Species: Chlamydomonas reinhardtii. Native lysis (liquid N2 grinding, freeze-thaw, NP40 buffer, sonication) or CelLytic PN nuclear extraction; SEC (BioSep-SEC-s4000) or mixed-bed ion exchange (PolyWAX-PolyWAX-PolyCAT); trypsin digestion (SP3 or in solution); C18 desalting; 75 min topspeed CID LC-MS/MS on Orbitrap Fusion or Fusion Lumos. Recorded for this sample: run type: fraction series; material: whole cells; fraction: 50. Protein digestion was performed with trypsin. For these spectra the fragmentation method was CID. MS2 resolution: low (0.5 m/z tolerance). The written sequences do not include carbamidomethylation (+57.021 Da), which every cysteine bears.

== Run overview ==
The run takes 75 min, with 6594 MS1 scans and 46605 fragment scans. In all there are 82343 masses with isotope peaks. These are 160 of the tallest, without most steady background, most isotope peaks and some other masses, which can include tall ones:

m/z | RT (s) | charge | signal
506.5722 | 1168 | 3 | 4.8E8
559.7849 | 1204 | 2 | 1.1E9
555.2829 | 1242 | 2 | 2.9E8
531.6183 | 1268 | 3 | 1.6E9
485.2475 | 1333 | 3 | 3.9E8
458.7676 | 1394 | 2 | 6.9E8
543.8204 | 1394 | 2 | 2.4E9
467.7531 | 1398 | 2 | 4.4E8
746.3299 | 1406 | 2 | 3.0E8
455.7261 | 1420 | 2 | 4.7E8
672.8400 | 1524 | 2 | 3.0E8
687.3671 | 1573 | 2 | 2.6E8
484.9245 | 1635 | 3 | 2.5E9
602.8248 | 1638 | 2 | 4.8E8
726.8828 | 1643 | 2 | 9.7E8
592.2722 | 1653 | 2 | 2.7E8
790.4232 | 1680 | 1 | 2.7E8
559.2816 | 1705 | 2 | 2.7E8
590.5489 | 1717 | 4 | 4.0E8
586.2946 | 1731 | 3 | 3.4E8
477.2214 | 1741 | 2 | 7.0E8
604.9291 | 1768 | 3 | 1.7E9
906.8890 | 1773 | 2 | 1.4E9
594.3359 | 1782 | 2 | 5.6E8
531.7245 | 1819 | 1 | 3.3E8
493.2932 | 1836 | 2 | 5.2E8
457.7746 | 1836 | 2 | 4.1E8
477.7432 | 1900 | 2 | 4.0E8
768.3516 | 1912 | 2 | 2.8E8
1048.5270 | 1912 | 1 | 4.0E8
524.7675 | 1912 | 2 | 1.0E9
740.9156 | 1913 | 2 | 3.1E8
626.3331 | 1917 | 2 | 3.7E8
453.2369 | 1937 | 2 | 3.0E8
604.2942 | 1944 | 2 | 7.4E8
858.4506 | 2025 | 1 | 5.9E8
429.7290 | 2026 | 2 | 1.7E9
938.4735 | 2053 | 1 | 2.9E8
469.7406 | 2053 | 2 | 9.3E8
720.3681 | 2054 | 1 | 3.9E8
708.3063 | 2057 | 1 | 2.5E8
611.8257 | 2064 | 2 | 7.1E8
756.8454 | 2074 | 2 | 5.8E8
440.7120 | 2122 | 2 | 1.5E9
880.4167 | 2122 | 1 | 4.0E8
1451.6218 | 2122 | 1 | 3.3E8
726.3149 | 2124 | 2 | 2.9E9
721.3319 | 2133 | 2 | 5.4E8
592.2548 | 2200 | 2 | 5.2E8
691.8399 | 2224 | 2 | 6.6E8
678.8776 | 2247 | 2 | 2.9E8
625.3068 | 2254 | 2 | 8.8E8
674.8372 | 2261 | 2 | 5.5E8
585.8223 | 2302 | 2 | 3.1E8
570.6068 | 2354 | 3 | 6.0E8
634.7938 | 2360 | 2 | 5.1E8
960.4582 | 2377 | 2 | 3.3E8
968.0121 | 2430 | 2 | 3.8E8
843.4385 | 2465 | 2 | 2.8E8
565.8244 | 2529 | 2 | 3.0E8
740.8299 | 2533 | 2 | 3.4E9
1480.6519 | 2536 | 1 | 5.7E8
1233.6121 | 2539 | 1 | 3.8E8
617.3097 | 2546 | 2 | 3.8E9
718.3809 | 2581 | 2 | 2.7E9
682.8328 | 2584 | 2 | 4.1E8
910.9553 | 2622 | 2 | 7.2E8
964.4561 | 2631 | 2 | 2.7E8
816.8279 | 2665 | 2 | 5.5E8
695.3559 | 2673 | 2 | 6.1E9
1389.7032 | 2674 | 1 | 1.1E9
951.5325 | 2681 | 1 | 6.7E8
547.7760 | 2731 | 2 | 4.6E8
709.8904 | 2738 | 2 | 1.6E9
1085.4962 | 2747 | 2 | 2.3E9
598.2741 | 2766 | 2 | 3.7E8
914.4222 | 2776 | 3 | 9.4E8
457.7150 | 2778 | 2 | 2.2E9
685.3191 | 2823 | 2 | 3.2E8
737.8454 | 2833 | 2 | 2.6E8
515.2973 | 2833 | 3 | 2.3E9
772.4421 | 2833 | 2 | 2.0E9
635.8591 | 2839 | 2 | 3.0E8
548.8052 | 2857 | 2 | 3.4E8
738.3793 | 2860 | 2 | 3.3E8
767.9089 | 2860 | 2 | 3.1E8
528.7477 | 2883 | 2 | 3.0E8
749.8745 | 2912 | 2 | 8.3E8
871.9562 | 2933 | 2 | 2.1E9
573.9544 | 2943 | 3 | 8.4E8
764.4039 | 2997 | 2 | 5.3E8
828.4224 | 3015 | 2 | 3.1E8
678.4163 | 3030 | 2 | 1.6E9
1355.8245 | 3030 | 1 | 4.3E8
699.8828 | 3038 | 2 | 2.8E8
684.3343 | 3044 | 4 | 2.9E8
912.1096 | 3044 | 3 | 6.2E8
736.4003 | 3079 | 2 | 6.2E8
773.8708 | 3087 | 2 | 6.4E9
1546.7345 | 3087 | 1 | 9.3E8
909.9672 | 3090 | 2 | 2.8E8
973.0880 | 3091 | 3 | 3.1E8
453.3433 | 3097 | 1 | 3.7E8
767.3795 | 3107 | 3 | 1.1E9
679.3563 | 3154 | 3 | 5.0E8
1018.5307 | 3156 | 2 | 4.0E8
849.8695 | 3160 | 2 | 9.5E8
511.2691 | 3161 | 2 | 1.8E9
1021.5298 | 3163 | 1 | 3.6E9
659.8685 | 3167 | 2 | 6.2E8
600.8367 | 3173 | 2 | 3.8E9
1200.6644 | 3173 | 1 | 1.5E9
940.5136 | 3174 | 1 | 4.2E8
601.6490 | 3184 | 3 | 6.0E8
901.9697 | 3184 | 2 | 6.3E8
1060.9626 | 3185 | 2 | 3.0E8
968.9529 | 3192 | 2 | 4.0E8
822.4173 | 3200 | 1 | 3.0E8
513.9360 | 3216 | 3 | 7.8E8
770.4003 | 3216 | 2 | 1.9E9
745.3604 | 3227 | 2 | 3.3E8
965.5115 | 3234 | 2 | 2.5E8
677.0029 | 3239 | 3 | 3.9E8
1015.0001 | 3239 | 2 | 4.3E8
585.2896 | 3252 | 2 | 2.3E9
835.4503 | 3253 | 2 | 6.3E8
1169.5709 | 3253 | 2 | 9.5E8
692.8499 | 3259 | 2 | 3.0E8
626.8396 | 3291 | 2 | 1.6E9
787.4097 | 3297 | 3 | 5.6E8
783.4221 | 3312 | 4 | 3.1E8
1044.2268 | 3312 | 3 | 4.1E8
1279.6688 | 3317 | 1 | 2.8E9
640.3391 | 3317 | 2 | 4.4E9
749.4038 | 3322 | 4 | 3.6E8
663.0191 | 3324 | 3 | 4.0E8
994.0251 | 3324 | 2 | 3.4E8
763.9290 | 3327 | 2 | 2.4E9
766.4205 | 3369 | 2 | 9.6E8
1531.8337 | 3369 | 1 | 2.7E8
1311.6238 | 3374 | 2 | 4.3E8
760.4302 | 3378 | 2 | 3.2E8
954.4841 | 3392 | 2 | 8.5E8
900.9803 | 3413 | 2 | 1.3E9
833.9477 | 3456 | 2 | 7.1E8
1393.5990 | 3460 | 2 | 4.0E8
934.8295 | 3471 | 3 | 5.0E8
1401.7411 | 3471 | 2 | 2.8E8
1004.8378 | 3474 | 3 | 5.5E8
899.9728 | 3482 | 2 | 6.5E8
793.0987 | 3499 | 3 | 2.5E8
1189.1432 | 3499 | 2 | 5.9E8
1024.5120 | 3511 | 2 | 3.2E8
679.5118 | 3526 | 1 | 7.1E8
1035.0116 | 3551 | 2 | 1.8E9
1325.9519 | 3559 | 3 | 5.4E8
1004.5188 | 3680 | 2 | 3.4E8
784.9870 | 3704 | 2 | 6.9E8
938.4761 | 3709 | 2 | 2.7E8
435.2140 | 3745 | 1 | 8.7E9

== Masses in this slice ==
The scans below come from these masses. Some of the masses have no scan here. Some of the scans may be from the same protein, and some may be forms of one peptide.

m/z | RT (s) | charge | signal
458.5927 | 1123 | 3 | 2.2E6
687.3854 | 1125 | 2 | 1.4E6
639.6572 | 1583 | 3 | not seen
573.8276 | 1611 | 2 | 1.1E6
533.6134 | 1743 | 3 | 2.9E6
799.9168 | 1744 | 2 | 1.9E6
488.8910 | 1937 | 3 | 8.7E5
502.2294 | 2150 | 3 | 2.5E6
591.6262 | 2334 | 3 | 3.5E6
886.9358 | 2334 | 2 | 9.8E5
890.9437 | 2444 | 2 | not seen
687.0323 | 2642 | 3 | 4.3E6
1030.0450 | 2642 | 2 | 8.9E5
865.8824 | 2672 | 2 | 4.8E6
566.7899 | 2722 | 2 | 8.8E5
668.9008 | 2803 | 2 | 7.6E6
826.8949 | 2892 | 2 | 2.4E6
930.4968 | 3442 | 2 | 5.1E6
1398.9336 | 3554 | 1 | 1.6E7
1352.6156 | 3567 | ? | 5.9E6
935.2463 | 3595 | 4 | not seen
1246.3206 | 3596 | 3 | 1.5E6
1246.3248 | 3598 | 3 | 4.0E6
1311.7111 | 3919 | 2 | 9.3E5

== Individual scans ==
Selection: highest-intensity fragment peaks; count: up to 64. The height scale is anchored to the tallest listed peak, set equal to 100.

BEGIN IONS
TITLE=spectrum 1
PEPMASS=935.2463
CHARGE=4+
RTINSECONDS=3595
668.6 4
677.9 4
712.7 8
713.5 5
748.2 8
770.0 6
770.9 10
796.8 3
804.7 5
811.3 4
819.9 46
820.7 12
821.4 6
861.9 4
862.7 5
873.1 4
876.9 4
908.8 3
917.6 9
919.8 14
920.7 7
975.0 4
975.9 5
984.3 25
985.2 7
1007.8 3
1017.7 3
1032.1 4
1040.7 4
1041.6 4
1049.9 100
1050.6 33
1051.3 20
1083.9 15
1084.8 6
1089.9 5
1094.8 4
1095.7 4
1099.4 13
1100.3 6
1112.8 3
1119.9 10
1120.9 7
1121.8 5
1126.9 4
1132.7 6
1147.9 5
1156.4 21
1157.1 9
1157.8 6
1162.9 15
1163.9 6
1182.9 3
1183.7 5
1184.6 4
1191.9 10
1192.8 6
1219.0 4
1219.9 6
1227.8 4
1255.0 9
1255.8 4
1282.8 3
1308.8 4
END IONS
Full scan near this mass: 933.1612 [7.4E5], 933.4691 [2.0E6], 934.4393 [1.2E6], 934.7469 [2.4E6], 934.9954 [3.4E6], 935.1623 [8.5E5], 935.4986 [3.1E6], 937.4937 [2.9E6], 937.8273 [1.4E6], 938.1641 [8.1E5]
Interpretation: GLGLLTLKPLIYAANVMEDDLADQGANNTHVQALR via the M+3 peak, weak, 40%; or GLGLLTLKPLIYAANVMEDDLADQGAN[Deamidated]NTHVQALR via the M+2 peak, very weak, 20%; or GLGLLTLKPLIYAANVMEDDLADQGANN[Deamidated]THVQALR via the M+2 peak, very weak, 20%; or GLGLLTLKPLIYAANVMEDDLADQ[Deamidated]GANNTHVQALR via the M+2 peak, very weak, 5%
Either deamidation, or the instrument picked a heavier isotope.
Protein: Obg-like ATPase 1 (CHLRE_13g562150v5, A0A2K3CYZ7)
Peak assignments under the best match:
1049.9  y19(2+)
819.9  b16(2+)
1050.6  b30(3+)
984.3  y18(2+)
1156.4  y21(2+)
1083.9  b31(3+)
919.8  y17(2+)
1099.4  y20(2+)
1191.9  y22(2+)
1119.9  b11
748.2  y14(2+)
712.7  y13(2+) or b14(2+)
1120.9  b11 isotope
1282.8  b12

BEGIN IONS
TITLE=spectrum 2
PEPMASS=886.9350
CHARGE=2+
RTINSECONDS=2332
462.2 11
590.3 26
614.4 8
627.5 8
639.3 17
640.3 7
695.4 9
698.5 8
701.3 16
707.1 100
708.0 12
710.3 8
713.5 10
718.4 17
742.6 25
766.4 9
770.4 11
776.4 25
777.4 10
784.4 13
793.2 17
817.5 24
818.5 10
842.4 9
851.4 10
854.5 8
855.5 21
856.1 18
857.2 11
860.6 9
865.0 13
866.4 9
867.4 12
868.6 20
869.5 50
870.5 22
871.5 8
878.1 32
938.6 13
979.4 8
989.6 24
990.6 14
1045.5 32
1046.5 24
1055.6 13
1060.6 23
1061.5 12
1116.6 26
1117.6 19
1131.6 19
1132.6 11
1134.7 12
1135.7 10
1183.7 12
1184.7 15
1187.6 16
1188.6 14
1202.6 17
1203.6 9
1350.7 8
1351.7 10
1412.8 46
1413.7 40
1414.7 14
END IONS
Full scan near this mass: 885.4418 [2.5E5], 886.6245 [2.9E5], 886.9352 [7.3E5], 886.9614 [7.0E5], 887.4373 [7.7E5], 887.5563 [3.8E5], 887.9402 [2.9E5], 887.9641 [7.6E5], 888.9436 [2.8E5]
Interpretation: GMTAPQAAGVIHTDFEK, very strong, 99%
Protein: Obg-like ATPase 1 (CHLRE_13g562150v5, A0A2K3CYZ7)
Peak assignments:
707.1  y13(2+)
1412.8  y13
1413.7  y13 isotope
878.1  p-18(2+)
1045.5  y9
1116.6  y10
742.6  y14(2+)
776.4  y6
1046.5  y9 isotope
639.3  y5 or b7-18
793.2  y15(2+)
1187.6  y11
1188.6  y11 isotope
867.4  b10-17
1134.7  b12
1135.7  b12 isotope
777.4  y6 isotope
866.4  b10-18
710.3  b8-18
1350.7  b14
979.4  b11-18

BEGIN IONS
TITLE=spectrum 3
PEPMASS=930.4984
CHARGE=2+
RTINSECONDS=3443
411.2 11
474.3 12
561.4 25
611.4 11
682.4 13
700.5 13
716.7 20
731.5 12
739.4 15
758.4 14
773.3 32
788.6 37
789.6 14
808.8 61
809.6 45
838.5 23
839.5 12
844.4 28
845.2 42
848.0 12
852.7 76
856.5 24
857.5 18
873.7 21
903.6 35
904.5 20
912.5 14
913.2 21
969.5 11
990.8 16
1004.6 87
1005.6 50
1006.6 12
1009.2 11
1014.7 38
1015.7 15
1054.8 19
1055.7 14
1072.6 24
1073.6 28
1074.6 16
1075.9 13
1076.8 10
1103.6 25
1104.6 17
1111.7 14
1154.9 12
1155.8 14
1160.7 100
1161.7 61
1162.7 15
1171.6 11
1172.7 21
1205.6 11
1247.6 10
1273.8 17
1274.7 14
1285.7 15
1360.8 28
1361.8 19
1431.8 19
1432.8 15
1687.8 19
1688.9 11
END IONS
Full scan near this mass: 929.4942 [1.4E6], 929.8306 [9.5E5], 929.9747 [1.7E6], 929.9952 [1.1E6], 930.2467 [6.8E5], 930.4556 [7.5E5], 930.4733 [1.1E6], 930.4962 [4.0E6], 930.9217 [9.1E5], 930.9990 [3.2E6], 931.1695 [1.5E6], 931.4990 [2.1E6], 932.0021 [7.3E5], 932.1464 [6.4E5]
Interpretation: EWLASLGVTDGGLSSLVR, very strong, 99%
Protein: Obg-like ATPase 1 (CHLRE_13g562150v5, A0A2K3CYZ7)
Peak assignments:
1160.7  y12
1004.6  y10
1161.7  y12 isotope
1005.6  y10 isotope
788.6  y8
903.6  y9
773.3  y16(2+)
1360.8  y14
1103.6  y11
561.4  y5
856.5  b8
1072.6  b10
838.5  b8-18
904.5  y9 isotope
716.7  y15(2+)
1361.8  y14 isotope
1431.8  y15
1104.6  y11 isotope
1273.8  y13
739.4  b7-18
1432.8  y15 isotope
1274.7  y13 isotope
789.6  y8 isotope
700.5  b6
682.4  b6-18
474.3  y4
731.5  y7
839.5  b8-18 isotope
411.2  b3-18

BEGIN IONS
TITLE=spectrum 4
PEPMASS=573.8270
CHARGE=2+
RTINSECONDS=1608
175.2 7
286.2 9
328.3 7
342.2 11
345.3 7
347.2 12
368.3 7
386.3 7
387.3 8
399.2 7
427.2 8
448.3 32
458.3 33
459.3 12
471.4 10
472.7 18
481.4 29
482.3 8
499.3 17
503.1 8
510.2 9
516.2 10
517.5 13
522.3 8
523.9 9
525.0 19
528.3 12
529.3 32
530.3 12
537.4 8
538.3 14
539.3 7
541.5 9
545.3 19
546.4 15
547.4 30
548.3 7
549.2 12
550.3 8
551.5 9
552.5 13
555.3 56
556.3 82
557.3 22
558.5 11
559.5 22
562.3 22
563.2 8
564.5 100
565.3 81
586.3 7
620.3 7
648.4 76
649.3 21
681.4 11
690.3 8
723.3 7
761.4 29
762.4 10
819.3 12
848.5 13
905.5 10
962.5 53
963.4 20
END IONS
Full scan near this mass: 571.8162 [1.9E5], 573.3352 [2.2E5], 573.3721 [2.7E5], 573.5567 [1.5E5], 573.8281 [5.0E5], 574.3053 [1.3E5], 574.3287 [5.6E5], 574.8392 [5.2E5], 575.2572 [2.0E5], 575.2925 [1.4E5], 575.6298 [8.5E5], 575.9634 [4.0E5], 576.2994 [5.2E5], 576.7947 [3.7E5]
Interpretation: LAGGSITVTATR, very strong, 99%
Protein: Uncharacterized protein (CHLRE_15g639100v5, A0A2K3CWR1)
Peak assignments:
564.5  p-18(2+)
648.4  y6
962.5  y10
448.3  y4
529.3  y5-18
547.4  y5
761.4  y7
649.3  y6 isotope
963.4  y10 isotope
499.3  b6
517.5  y11(2+)
848.5  y8
347.2  y3
530.3  y5-18 isotope
681.4  b8-18
905.5  y9
762.4  y7 isotope
175.2  y1
368.3  b5-18
386.3  b5
548.3  y5 isotope

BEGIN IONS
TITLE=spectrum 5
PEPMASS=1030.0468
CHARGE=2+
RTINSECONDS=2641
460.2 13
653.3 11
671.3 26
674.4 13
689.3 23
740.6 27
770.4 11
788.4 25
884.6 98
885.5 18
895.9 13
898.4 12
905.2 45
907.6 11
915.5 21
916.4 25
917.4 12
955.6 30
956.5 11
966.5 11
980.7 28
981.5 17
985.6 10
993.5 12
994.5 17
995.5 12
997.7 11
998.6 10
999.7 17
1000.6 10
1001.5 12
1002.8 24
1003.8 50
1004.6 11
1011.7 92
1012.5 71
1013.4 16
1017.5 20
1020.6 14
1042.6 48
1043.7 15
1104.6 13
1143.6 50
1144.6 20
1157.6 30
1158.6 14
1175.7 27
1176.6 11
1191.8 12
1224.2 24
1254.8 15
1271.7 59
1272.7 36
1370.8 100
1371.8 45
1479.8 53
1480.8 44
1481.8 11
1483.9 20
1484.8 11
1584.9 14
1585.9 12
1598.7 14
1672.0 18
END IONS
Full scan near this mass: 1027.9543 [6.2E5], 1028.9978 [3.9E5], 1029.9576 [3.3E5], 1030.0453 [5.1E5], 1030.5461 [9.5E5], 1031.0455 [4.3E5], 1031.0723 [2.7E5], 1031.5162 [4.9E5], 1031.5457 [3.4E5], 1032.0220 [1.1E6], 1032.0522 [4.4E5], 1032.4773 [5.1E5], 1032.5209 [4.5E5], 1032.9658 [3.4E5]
Interpretation: YSHSTIVQTSAPIELGSLR, very strong, 99%
Protein: NAD-dependent epimerase/dehydratase domain-containing protein (CHLRE_01g019250v5, A8HPS2)
Peak assignments:
1370.8  y13
884.6  y8
1271.7  y12
1143.6  y11
1042.6  y10
1371.8  y13 isotope
905.2  y17(2+)
1272.7  y12 isotope
1157.6  b11-18
955.6  y9
1175.7  b11
671.3  b6-18
788.4  b7
916.4  b8
689.3  b6
1144.6  y11 isotope
1483.9  y14
1017.5  b9
1672.0  y16
885.5  y8 isotope
1043.7  y10 isotope
1158.6  b11-18 isotope
1584.9  y15
674.4  y6
1104.6  b10
917.4  b8 isotope
1585.9  y15 isotope
898.4  b8-18
956.5  y9 isotope
1484.8  y14 isotope
770.4  b7-18
1176.6  b11 isotope

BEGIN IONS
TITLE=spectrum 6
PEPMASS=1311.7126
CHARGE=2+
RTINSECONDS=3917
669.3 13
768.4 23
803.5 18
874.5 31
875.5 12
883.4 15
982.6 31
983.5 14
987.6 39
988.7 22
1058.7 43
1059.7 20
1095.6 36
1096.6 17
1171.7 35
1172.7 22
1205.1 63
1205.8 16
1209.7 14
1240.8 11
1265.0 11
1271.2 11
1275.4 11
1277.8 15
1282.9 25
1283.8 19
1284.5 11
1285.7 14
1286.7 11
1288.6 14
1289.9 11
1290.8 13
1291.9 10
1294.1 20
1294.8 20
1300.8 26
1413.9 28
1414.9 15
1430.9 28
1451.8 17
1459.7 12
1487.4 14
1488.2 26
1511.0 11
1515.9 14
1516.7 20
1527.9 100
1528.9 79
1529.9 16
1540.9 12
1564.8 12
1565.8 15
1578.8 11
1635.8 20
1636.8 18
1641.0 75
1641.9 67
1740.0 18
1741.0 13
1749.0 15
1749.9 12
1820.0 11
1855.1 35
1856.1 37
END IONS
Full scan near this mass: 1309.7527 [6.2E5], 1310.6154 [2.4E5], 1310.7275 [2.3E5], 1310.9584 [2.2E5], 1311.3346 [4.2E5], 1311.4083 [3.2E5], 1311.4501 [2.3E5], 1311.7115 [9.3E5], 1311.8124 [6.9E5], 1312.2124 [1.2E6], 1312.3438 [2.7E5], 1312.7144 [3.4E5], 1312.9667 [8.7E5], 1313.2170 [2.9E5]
Interpretation: VDPLDDIDVINLELALADLEVISK, very strong, 99%
Protein: Obg-like ATPase 1 (CHLRE_13g562150v5, A0A2K3CYZ7)
Peak assignments:
1527.9  y14
1528.9  y14 isotope
1641.0  y15
1641.9  y15 isotope
1205.1  y22(2+)
1058.7  y10
987.6  y9
1856.1  y17 isotope
1095.6  b10
1855.1  y17
1171.7  y11
874.5  y8
982.6  b9
1413.9  y13
1300.8  y12
768.4  b7
1172.7  y11 isotope
988.7  y9 isotope
1059.7  y10 isotope
1635.8  b15
1294.8  a12
1636.8  b15 isotope
1740.0  y16
803.5  y7
1451.8  b13
1096.6  b10 isotope
1414.9  y13 isotope
883.4  b8
1749.0  b16
1209.7  b11
983.5  b9 isotope
1741.0  y16 isotope
1564.8  b14
1749.9  b16 isotope
875.5  y8 isotope
1820.0  b17

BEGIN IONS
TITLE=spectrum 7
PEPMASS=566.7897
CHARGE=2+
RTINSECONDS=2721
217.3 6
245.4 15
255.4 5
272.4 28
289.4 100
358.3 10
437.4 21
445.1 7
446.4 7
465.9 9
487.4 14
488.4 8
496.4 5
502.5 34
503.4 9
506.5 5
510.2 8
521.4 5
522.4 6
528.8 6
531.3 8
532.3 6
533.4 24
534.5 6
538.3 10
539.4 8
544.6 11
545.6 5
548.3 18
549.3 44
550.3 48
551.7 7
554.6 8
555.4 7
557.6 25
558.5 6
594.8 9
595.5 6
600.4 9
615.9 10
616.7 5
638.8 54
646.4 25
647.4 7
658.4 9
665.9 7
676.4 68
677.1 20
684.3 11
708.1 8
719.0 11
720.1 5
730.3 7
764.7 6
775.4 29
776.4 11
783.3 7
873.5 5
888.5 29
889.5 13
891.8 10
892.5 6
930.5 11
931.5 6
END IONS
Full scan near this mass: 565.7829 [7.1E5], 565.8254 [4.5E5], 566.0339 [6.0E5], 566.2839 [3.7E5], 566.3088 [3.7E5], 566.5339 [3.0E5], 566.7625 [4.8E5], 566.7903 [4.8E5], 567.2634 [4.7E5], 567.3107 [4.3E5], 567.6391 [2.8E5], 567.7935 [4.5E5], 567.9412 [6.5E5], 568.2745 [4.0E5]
Interpretation: DELELSALDK, very strong, 99%
Protein: Obg-like ATPase 1 (CHLRE_13g562150v5, A0A2K3CYZ7)
Peak assignments:
888.5  y8
775.4  y7
646.4  y6
533.4  y5
245.4  b2
487.4  b4
889.5  y8 isotope
776.4  y7 isotope
358.3  b3
600.4  b5
446.4  y4
445.1  y8(2+)
647.4  y6 isotope
534.5  y5 isotope
217.3  a2

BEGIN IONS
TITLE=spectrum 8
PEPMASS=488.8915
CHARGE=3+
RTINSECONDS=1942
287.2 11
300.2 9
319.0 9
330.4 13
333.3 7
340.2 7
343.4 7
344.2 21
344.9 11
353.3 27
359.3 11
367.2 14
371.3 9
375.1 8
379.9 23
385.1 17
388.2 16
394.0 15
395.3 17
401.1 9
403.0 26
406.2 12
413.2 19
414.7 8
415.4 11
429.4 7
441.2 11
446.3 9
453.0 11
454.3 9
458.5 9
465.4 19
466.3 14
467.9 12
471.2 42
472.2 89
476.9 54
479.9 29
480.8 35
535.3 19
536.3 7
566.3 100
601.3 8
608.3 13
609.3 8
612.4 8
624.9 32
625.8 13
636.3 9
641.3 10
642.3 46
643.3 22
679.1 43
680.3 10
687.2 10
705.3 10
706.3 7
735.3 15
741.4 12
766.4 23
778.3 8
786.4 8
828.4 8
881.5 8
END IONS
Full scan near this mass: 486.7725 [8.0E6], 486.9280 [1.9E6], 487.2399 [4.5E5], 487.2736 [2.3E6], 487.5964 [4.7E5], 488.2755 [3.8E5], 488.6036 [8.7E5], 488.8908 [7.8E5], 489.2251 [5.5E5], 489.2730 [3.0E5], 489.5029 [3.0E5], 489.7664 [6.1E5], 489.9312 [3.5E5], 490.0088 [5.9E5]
Interpretation: SEGHYIVACDWK, strong, 95%
Protein: NAD-dependent epimerase/dehydratase domain-containing protein (CHLRE_01g019250v5, A8HPS2)
Peak assignments:
679.1  y5
624.9  y10(2+)
344.2  b6(2+)
394.0  b7(2+)
608.3  y4
687.2  b6
680.3  y5 isotope
446.3  y7(2+)
786.4  b7
778.3  y6
429.4  b8(2+)
333.3  y2
340.2  y5(2+)

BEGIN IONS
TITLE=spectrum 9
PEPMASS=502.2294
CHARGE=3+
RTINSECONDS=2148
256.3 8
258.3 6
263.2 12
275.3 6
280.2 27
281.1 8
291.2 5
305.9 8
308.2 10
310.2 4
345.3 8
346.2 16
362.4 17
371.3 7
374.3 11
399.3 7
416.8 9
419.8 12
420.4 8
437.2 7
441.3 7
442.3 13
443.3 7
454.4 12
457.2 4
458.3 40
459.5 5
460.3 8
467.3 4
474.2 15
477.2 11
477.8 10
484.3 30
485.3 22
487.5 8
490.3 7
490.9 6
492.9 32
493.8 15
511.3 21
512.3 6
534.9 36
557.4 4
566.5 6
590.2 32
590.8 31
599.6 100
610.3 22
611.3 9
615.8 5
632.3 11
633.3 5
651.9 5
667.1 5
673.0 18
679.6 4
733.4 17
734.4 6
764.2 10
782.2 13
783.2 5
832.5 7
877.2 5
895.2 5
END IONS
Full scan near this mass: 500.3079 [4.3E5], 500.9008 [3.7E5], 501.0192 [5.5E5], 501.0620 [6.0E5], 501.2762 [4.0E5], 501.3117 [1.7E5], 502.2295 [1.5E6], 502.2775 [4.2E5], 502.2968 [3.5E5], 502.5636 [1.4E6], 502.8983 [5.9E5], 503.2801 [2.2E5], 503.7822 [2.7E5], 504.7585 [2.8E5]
Interpretation: CFEDDDIVHVAGK, very strong, 99%
Protein: Obg-like ATPase 1 (CHLRE_13g562150v5, A0A2K3CYZ7)
Peak assignments:
599.6  y11(2+)
534.9  y10(2+)
280.2  a2 or y8(3+)
610.3  y6
511.3  y5
673.0  y12(2+)
362.4  y7(2+)
782.2  b6
419.8  y8(2+)
477.2  y9(2+)
374.3  y4
308.2  b2
764.2  b6-18
611.3  y6 isotope
305.9  y6(2+)
256.3  y5(2+)
437.2  b3
275.3  y3
512.3  y5 isotope
783.2  b6 isotope
615.8  b10(2+)
895.2  b7
667.1  b5

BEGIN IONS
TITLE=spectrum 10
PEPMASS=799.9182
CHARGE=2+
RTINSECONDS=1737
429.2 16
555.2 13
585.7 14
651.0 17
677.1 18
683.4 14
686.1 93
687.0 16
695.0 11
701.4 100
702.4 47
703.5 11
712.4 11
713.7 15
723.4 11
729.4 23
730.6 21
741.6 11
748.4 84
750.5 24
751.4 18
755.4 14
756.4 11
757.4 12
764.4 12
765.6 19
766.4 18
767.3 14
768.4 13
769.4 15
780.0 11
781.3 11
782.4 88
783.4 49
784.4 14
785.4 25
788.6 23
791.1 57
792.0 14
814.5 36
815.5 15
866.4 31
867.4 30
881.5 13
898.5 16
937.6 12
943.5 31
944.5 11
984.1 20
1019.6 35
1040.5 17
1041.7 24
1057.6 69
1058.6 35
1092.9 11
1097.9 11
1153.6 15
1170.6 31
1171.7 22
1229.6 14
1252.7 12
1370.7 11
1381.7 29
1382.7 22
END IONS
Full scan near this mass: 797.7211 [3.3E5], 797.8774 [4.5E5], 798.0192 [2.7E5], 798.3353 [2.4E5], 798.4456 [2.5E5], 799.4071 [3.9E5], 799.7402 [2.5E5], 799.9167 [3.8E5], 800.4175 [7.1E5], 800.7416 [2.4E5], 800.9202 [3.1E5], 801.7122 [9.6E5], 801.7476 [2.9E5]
Interpretation: VEAELNELPKEEAK, very strong, 99%
Protein: Obg-like ATPase 1 (CHLRE_13g562150v5, A0A2K3CYZ7)
Peak assignments:
701.4  y6
686.1  y12(2+)
1057.6  y9
791.1  p-18(2+)
702.4  y6 isotope
814.5  y7
1058.6  y9 isotope
943.5  y8
1170.6  y10
1381.7  b12
785.4  b7
750.5  y13(2+)
1382.7  b12 isotope
1171.7  y10 isotope
1040.5  y9-17
898.5  b8
429.2  b4
1153.6  y10-17
815.5  y7 isotope
683.4  y6-18
881.5  b8-17
1252.7  b11
757.4  a7
944.5  y8 isotope
1370.7  y12

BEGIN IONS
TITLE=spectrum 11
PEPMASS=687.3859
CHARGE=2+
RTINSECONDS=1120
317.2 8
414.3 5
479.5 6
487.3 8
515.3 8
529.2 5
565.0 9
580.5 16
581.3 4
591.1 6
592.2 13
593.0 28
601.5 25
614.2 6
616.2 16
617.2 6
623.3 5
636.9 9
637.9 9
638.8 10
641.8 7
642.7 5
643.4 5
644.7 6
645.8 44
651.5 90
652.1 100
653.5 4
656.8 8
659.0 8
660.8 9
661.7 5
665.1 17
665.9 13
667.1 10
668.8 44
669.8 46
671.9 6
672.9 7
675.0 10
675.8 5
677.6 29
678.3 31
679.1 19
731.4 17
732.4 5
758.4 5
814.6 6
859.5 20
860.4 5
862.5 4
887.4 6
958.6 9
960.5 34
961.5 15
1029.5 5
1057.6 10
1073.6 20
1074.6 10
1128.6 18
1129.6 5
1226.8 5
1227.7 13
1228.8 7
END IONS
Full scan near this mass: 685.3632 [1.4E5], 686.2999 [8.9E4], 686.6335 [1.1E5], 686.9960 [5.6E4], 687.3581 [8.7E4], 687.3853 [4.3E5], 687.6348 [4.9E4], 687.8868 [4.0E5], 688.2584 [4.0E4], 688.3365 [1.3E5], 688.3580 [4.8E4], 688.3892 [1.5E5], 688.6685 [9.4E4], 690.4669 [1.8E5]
Interpretation: TAQLTKDEAVAVK, very strong, 99%
Protein: Obg-like ATPase 1 (CHLRE_13g562150v5, A0A2K3CYZ7)
Peak assignments:
960.5  y9
678.3  p-18(2+)
601.5  y11(2+)
859.5  y8
1073.6  y10
1128.6  b11
731.4  y7
961.5  y9 isotope
1227.7  b12
1057.6  b10
1074.6  y10 isotope
958.6  b9
636.9  y12(2+)
565.0  b11(2+)
515.3  b5
317.2  y3
1228.8  b12 isotope
887.4  b8
758.4  b7
1129.6  b11 isotope
860.4  y8 isotope
643.4  b6
414.3  b4
732.4  y7 isotope

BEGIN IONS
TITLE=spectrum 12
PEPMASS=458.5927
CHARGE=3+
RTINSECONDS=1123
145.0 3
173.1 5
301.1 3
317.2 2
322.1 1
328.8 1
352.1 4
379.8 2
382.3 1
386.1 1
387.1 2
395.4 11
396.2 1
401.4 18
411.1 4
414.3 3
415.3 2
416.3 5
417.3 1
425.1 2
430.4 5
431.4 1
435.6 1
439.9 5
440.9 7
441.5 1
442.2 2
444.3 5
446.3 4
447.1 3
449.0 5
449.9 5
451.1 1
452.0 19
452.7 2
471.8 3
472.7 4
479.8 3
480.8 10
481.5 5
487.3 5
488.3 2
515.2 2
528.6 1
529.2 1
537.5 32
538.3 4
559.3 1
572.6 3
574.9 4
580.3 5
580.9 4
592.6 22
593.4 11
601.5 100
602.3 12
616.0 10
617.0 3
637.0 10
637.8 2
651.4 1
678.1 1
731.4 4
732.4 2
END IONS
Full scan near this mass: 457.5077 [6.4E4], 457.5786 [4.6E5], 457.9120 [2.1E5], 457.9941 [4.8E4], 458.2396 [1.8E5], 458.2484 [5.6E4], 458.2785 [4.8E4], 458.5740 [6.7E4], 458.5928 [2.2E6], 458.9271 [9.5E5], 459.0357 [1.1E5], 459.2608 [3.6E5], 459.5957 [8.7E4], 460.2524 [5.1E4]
The same neutral mass as scan 11, at another charge and at about the same time. Shared peaks include scan 11's b4, y3, y7, y11(2+) and y12(2+).
Interpretation: TAQLTKDEAVAVK, very strong, 99%
Protein: Obg-like ATPase 1 (CHLRE_13g562150v5, A0A2K3CYZ7)
Peak assignments:
601.5  y11(2+)
537.5  y10(2+)
592.6  y11-18(2+) or y11-17(2+)
401.4  y11(3+)
395.4  y11-18(3+)
480.8  y9(2+)
637.0  y12(2+)
173.1  b2
430.4  y8(2+)
444.3  b8(2+)
416.3  y4
487.3  y5
731.4  y7
145.0  a2
414.3  b4
479.8  b9(2+)
301.1  b3
317.2  y3
732.4  y7 isotope
488.3  y5 isotope
417.3  y4 isotope

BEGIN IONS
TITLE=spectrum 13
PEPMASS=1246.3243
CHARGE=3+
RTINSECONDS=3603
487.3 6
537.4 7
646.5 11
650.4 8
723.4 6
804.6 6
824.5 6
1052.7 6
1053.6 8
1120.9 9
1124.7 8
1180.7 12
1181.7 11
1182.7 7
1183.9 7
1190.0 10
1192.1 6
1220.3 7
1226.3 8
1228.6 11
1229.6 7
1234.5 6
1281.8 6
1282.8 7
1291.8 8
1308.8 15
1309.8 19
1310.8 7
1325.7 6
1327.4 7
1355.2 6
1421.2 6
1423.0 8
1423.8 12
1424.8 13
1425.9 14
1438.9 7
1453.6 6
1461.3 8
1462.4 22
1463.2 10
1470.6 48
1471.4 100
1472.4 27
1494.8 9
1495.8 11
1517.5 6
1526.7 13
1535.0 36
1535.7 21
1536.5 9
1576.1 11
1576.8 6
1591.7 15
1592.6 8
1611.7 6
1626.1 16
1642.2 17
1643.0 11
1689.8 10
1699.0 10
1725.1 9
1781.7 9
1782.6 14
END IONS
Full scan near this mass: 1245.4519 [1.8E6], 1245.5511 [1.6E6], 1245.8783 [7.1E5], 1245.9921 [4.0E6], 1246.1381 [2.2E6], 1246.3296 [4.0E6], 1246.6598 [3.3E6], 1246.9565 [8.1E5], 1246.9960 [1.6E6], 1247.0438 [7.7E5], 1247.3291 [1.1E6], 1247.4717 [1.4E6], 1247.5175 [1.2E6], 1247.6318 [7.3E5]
Interpretation: GLGLLTLKPLIYAANVMEDDLADQGANN[Deamidated]THVQALR via the M+1 peak, weak, 50%; or GLGLLTLKPLIYAANVMEDDLADQGAN[Deamidated]NTHVQALR via the M+1 peak, very weak, 25%; or GLGLLTLKPLIYAAN[Deamidated]VMEDDLADQGANNTHVQALR via the M+1 peak, very weak, 5%; or something else, very weak, 20%
Protein: Obg-like ATPase 1 (CHLRE_13g562150v5, A0A2K3CYZ7)
Peak assignments under the best match:
1470.6  y27(2+)
1535.0  y28(2+)
1309.8  y12
1642.2  y30(2+)
1591.7  y29(2+)
1425.9  y13 isotope
1424.8  y13
1181.7  y11
1495.8  y14
1576.1  b30(2+)
1689.8  b32(2+) or y31-18(2+)
1725.1  b33(2+)
1781.7  b34(2+)
1291.8  y12-18
650.4  b7-18
1124.7  y10
1053.6  y9
1182.7  y11 isotope
1282.8  b12
1310.8  y12 isotope
537.4  b6-18
723.4  y6
824.5  y7
487.3  y4
1192.1  y22(2+)

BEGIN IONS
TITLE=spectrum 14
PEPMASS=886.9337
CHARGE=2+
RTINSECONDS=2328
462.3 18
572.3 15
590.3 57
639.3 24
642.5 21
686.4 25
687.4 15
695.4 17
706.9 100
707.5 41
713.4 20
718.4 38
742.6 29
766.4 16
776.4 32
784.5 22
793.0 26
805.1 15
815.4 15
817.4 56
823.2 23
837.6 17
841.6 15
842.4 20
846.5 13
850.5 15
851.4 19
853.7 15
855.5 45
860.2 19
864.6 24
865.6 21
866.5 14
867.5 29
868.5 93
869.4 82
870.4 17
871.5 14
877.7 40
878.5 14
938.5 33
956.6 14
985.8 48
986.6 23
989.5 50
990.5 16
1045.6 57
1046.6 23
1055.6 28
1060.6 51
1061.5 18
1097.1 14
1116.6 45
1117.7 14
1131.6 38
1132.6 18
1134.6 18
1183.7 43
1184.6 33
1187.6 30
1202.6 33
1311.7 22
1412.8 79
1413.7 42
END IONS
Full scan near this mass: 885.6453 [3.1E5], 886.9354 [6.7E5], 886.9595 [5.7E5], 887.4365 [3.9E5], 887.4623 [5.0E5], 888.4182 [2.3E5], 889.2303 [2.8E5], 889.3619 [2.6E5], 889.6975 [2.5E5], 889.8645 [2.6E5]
The same precursor as scan 2 and at about the same time. Shared peaks include that scan's y6, y9, y10, y11, y13, y13(2+), y14(2+) and y15(2+).
Interpretation: GMTAPQAAGVIHTDFEK, very strong, 99%
Protein: Obg-like ATPase 1 (CHLRE_13g562150v5, A0A2K3CYZ7)
Peak assignments:
706.9  y13(2+)
1412.8  y13
1045.6  y9
1116.6  y10
1413.7  y13 isotope
877.7  p-18(2+)
776.4  y6
1187.6  y11
742.6  y14(2+)
867.5  b10-17
793.0  y15(2+)
639.3  y5 or b7-18
1046.6  y9 isotope
1134.6  b12
1117.7  y10 isotope

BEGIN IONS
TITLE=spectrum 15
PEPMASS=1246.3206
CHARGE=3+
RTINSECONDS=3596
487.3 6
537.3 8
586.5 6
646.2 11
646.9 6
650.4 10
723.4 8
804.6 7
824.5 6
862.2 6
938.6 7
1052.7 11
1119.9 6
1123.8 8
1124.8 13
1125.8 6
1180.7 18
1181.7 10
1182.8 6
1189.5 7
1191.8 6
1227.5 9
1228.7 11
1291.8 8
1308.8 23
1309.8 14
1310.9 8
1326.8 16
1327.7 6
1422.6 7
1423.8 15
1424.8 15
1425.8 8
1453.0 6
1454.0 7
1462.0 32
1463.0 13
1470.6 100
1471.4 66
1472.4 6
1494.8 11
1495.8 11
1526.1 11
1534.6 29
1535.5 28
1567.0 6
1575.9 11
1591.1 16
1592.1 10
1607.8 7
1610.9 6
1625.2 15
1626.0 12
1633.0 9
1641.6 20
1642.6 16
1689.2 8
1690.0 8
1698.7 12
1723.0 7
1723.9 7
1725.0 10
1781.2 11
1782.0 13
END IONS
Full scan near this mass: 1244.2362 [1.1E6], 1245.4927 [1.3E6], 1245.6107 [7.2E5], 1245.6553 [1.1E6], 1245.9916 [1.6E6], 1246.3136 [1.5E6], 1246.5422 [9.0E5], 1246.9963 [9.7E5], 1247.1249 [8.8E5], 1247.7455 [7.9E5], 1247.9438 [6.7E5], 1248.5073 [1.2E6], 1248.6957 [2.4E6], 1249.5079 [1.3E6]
Interpretation: GLGLLTLKPLIYAAN[Deamidated]VMEDDLADQGANNTHVQALR via the M+1 peak, moderate, 80%; or GLGLLTLKPLIYAANVMEDDLADQ[Deamidated]GANNTHVQALR via the M+1 peak, very weak, 10%; or something else, very weak, 10%
Protein: Obg-like ATPase 1 (CHLRE_13g562150v5, A0A2K3CYZ7)
Peak assignments under the best match:
1470.6  y27(2+)
1462.0  y27-18(2+)
1534.6  y28(2+)
1308.8  y12
1180.7  y11
1423.8  y13
1424.8  y13 isotope
1625.2  b31(2+)
1309.8  y12 isotope
1698.7  y31(2+)
1495.8  y14 isotope
1494.8  y14
1575.9  b30(2+)
1052.7  y9
1181.7  y11 isotope
1725.0  b33(2+)
650.4  b7-18 or y18-18(3+)
1227.5  y23(2+)
1633.0  y30-18(2+)
1291.8  y12-17
723.4  y6
537.3  b6-18
1607.8  y15
804.6  y15(2+)
1189.5  y33(3+)
1723.0  y16
938.6  y8
1723.9  y16 isotope
1567.0  b30-18(2+)
862.2  y16(2+)
586.5  y5
824.5  y7
1119.9  b11
487.3  y4
1610.9  a16

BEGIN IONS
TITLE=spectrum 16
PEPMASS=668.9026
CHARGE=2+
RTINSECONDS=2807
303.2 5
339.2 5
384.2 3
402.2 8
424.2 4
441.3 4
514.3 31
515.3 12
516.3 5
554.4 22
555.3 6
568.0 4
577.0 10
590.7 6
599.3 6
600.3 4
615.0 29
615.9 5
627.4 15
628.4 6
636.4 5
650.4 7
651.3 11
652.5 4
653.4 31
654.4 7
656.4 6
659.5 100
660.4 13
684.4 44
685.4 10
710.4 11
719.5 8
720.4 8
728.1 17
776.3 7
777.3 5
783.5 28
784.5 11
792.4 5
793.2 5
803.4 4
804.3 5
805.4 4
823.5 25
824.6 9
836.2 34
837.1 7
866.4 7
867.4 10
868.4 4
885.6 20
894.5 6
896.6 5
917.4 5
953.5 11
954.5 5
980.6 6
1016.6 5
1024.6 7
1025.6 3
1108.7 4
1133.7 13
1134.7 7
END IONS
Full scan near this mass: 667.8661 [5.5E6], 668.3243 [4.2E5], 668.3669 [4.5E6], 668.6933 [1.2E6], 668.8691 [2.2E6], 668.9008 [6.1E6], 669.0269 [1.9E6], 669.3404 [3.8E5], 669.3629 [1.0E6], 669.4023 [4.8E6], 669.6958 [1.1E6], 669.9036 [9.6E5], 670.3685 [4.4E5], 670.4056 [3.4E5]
Interpretation: ALQAGIVGLPNVGK, very strong, 99%
Protein: Obg-like ATPase 1 (CHLRE_13g562150v5, A0A2K3CYZ7)
Peak assignments:
659.5  p-18(2+)
684.4  y7
653.4  b7
514.3  y5
783.5  y8
823.5  b9
554.4  b6
627.4  y6
1133.7  b12
515.3  y5 isotope
953.5  y10
710.4  b8
784.5  y8 isotope
685.4  y7 isotope
577.0  y12(2+)
824.6  b9 isotope
1134.7  b12 isotope
654.4  b7 isotope
1024.6  y11
555.3  b6 isotope
628.4  y6 isotope
954.5  y10 isotope
636.4  b7-17
1016.6  b11-18
896.6  y9
303.2  y3
441.3  b5
424.2  b5-17
1025.6  y11 isotope
384.2  b4

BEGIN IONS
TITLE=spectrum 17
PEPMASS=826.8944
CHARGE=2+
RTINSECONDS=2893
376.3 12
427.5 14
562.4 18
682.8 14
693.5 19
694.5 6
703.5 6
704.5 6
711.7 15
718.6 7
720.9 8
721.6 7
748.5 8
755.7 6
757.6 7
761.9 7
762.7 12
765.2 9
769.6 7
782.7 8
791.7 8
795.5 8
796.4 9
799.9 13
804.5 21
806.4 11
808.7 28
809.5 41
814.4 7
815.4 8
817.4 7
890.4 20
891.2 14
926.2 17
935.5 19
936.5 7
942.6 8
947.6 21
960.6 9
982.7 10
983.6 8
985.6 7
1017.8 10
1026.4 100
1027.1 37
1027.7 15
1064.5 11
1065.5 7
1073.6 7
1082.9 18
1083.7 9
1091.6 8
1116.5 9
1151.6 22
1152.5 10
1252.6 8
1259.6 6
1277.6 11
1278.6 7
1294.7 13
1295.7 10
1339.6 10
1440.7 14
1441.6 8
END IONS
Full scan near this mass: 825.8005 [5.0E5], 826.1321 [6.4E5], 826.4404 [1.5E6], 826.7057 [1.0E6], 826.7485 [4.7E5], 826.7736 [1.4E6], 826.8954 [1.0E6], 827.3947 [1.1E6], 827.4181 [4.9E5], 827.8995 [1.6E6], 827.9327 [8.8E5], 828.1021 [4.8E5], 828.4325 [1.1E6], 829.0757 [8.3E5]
Interpretation: VLTSTSEIEMWGDGK, very strong, 99%
Protein: NAD-dependent epimerase/dehydratase domain-containing protein (CHLRE_01g019250v5, A8HPS2)
Peak assignments:
1151.6  y10
804.5  y7-18
693.5  y6
935.5  y8
562.4  y5
1440.7  y13
376.3  y4
1277.6  b11
1064.5  y9
1339.6  y12
1152.5  y10 isotope
960.6  b9
1441.6  y13 isotope
720.9  y13(2+)
1091.6  b10
942.6  b9-18
1252.6  y11
936.5  y8 isotope
718.6  b7
1073.6  b10-18
1278.6  b11 isotope
1065.5  y9 isotope
1259.6  b11-18
694.5  y6 isotope

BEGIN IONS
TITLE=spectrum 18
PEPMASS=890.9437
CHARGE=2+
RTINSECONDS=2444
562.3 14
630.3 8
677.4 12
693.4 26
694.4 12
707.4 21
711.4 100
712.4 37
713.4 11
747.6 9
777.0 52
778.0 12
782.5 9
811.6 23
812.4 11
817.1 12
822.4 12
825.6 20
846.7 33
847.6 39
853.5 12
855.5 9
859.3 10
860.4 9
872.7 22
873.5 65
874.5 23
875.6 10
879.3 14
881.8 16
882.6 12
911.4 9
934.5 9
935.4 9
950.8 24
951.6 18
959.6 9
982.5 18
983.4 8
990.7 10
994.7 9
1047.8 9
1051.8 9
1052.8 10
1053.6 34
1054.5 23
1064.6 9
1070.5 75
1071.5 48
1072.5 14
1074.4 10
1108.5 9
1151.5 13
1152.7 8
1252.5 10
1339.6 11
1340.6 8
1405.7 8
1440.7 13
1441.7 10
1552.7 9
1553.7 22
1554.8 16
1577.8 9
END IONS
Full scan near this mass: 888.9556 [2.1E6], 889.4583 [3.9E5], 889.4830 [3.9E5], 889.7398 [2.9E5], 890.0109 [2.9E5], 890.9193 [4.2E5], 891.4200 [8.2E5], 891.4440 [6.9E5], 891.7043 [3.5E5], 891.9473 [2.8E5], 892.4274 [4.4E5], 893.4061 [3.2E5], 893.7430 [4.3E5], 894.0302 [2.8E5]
Relative to scan 17, this peptide measures about 128.10 Da heavier. The peaks in common include scan 17's y5, y6, y8, y9, y10, y11, y12 and y13. Shifted by that mass: scan 17's b7 to 846.7 (b8 here), b11 to 1405.7 (b12 here).
Interpretation: KVLTSTSEIEMWGDGK, very strong, 99%
Protein: NAD-dependent epimerase/dehydratase domain-containing protein (CHLRE_01g019250v5, A8HPS2)
Peak assignments:
1070.5  b10-18
1071.5  b10-18 isotope
846.7  b8
693.4  y6
1553.7  y14
1554.8  y14 isotope
562.3  y5
1151.5  y10
1440.7  y13
822.4  y7
694.4  y6 isotope
1339.6  y12
1252.5  y11
1441.7  y13 isotope
1577.8  b14
959.6  b9
935.4  y8
1064.6  y9
630.3  b6
1152.7  y10 isotope
1405.7  b12
1340.6  y12 isotope

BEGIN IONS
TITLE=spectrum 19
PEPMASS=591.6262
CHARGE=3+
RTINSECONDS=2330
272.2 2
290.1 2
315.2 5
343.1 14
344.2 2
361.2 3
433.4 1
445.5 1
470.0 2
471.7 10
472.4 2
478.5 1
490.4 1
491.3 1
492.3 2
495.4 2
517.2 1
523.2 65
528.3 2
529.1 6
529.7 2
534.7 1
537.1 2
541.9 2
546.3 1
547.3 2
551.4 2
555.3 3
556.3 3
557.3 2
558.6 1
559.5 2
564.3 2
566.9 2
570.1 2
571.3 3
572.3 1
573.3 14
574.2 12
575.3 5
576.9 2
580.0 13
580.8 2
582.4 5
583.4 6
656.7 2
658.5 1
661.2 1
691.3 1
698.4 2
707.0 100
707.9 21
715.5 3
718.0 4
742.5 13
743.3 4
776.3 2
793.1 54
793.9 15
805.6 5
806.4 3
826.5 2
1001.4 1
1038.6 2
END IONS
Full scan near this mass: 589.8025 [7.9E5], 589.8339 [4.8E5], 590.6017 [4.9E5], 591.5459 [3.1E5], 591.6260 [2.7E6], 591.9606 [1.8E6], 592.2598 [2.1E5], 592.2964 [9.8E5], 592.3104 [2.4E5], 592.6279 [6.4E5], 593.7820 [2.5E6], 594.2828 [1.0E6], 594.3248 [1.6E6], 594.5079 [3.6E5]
Same neutral mass as scan 2, in a different charge state and at about the same time. Shared peaks include that scan's y6, y13(2+), y14(2+) and y15(2+).
Interpretation: GMTAPQAAGVIHTDFEK, very strong, 99%
Protein: Obg-like ATPase 1 (CHLRE_13g562150v5, A0A2K3CYZ7)
Peak assignments:
707.0  y13(2+)
523.2  y9(2+)
793.1  y15(2+)
343.1  b4-18
742.5  y14(2+)
471.7  y13(3+)
361.2  b4
272.2  b3-18
776.3  y6

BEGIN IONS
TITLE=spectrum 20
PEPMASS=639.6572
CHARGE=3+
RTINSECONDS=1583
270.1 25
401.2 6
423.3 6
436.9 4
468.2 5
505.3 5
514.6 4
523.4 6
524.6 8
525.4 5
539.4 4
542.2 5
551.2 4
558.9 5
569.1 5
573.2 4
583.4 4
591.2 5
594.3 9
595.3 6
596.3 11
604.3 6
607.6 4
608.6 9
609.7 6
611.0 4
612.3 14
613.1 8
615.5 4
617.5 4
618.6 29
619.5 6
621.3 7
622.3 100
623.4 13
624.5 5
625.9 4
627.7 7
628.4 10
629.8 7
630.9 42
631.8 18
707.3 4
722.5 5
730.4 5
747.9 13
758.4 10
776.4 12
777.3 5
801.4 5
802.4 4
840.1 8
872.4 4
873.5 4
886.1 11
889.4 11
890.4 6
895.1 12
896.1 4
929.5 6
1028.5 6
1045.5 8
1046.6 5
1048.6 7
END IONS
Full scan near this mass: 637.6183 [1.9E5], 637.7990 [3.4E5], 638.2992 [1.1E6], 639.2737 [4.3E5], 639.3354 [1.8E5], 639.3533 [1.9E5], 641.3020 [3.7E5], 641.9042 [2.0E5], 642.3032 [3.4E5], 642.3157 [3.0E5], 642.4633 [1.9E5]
Interpretation: KGM[Oxidation]TAPQAAGVIHTDFEK, very strong, 99%
Protein: Obg-like ATPase 1 (CHLRE_13g562150v5, A0A2K3CYZ7)
Peak assignments:
622.3  y5-17
630.9  b13-18(2+)
623.4  y5-17 isotope
747.9  b15(2+)
895.1  y17(2+)
776.4  y6
889.4  y7
886.1  b17(2+) or y17-18(2+)
758.4  y6-18
594.3  y11(2+)
1045.5  y9
621.3  y5-18
890.4  y7 isotope
423.3  y3
929.5  b10
1028.5  b11
777.3  y6 isotope
730.4  b7
558.9  y10(2+)
801.4  b8
1046.6  y9 isotope
505.3  b5

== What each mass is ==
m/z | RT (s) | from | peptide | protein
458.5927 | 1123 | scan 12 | TAQLTKDEAVAVK | Obg-like ATPase 1 (A0A2K3CYZ7)
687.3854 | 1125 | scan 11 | TAQLTKDEAVAVK | Obg-like ATPase 1 (A0A2K3CYZ7)
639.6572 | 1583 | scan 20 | KGM[Oxidation]TAPQAAGVIHTDFEK | Obg-like ATPase 1 (A0A2K3CYZ7)
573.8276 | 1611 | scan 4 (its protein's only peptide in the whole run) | LAGGSITVTATR | Uncharacterized protein (A0A2K3CWR1) (rests on one peptide)
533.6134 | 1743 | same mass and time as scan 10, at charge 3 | VEAELNELPKEEAK | Obg-like ATPase 1 (A0A2K3CYZ7)
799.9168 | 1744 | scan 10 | VEAELNELPKEEAK | Obg-like ATPase 1 (A0A2K3CYZ7)
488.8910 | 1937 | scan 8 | SEGHYIVACDWK | NAD-dependent epimerase/dehydratase domain-containing protein (A8HPS2)
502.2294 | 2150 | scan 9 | CFEDDDIVHVAGK | Obg-like ATPase 1 (A0A2K3CYZ7)
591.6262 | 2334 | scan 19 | GMTAPQAAGVIHTDFEK | Obg-like ATPase 1 (A0A2K3CYZ7)
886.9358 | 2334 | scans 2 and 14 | GMTAPQAAGVIHTDFEK | Obg-like ATPase 1 (A0A2K3CYZ7)
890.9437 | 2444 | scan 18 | KVLTSTSEIEMWGDGK | NAD-dependent epimerase/dehydratase domain-containing protein (A8HPS2)
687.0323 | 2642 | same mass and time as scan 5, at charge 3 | YSHSTIVQTSAPIELGSLR | NAD-dependent epimerase/dehydratase domain-containing protein (A8HPS2)
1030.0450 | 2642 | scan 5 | YSHSTIVQTSAPIELGSLR | NAD-dependent epimerase/dehydratase domain-containing protein (A8HPS2)
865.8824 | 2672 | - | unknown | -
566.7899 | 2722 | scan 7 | DELELSALDK | Obg-like ATPase 1 (A0A2K3CYZ7)
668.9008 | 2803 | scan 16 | ALQAGIVGLPNVGK | Obg-like ATPase 1 (A0A2K3CYZ7)
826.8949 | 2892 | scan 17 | VLTSTSEIEMWGDGK | NAD-dependent epimerase/dehydratase domain-containing protein (A8HPS2)
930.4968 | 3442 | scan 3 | EWLASLGVTDGGLSSLVR | Obg-like ATPase 1 (A0A2K3CYZ7)
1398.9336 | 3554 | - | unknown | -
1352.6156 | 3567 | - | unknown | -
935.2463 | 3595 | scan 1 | GLGLLTLKPLIYAANVMEDDLADQGANNTHVQALR via the M+3 peak (uncertain) | Obg-like ATPase 1 (A0A2K3CYZ7)
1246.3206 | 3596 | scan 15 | GLGLLTLKPLIYAAN[Deamidated]VMEDDLADQGANNTHVQALR via the M+1 peak (uncertain) | Obg-like ATPase 1 (A0A2K3CYZ7)
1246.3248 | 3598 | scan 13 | GLGLLTLKPLIYAANVMEDDLADQGANN[Deamidated]THVQALR via the M+1 peak (uncertain) | Obg-like ATPase 1 (A0A2K3CYZ7)
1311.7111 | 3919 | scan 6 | VDPLDDIDVINLELALADLEVISK | Obg-like ATPase 1 (A0A2K3CYZ7)

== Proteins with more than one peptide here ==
- Scans 1, 2, 3, 6, 7, 9, 10, 11, 12, 13, 14, 15, 16, 19 and 20: 10 peptides of Obg-like ATPase 1 (CHLRE_13g562150v5, A0A2K3CYZ7). These scans cover residues 35-48, 140-176, 194-203, 216-263, 280-311 and 337-354 of its 403 residues.
- Scans 5, 8, 17 and 18: 4 peptides of NAD-dependent epimerase/dehydratase domain-containing protein (CHLRE_01g019250v5, A8HPS2). These scans cover residues 51-62, 229-244 and 357-375 of its 384 residues.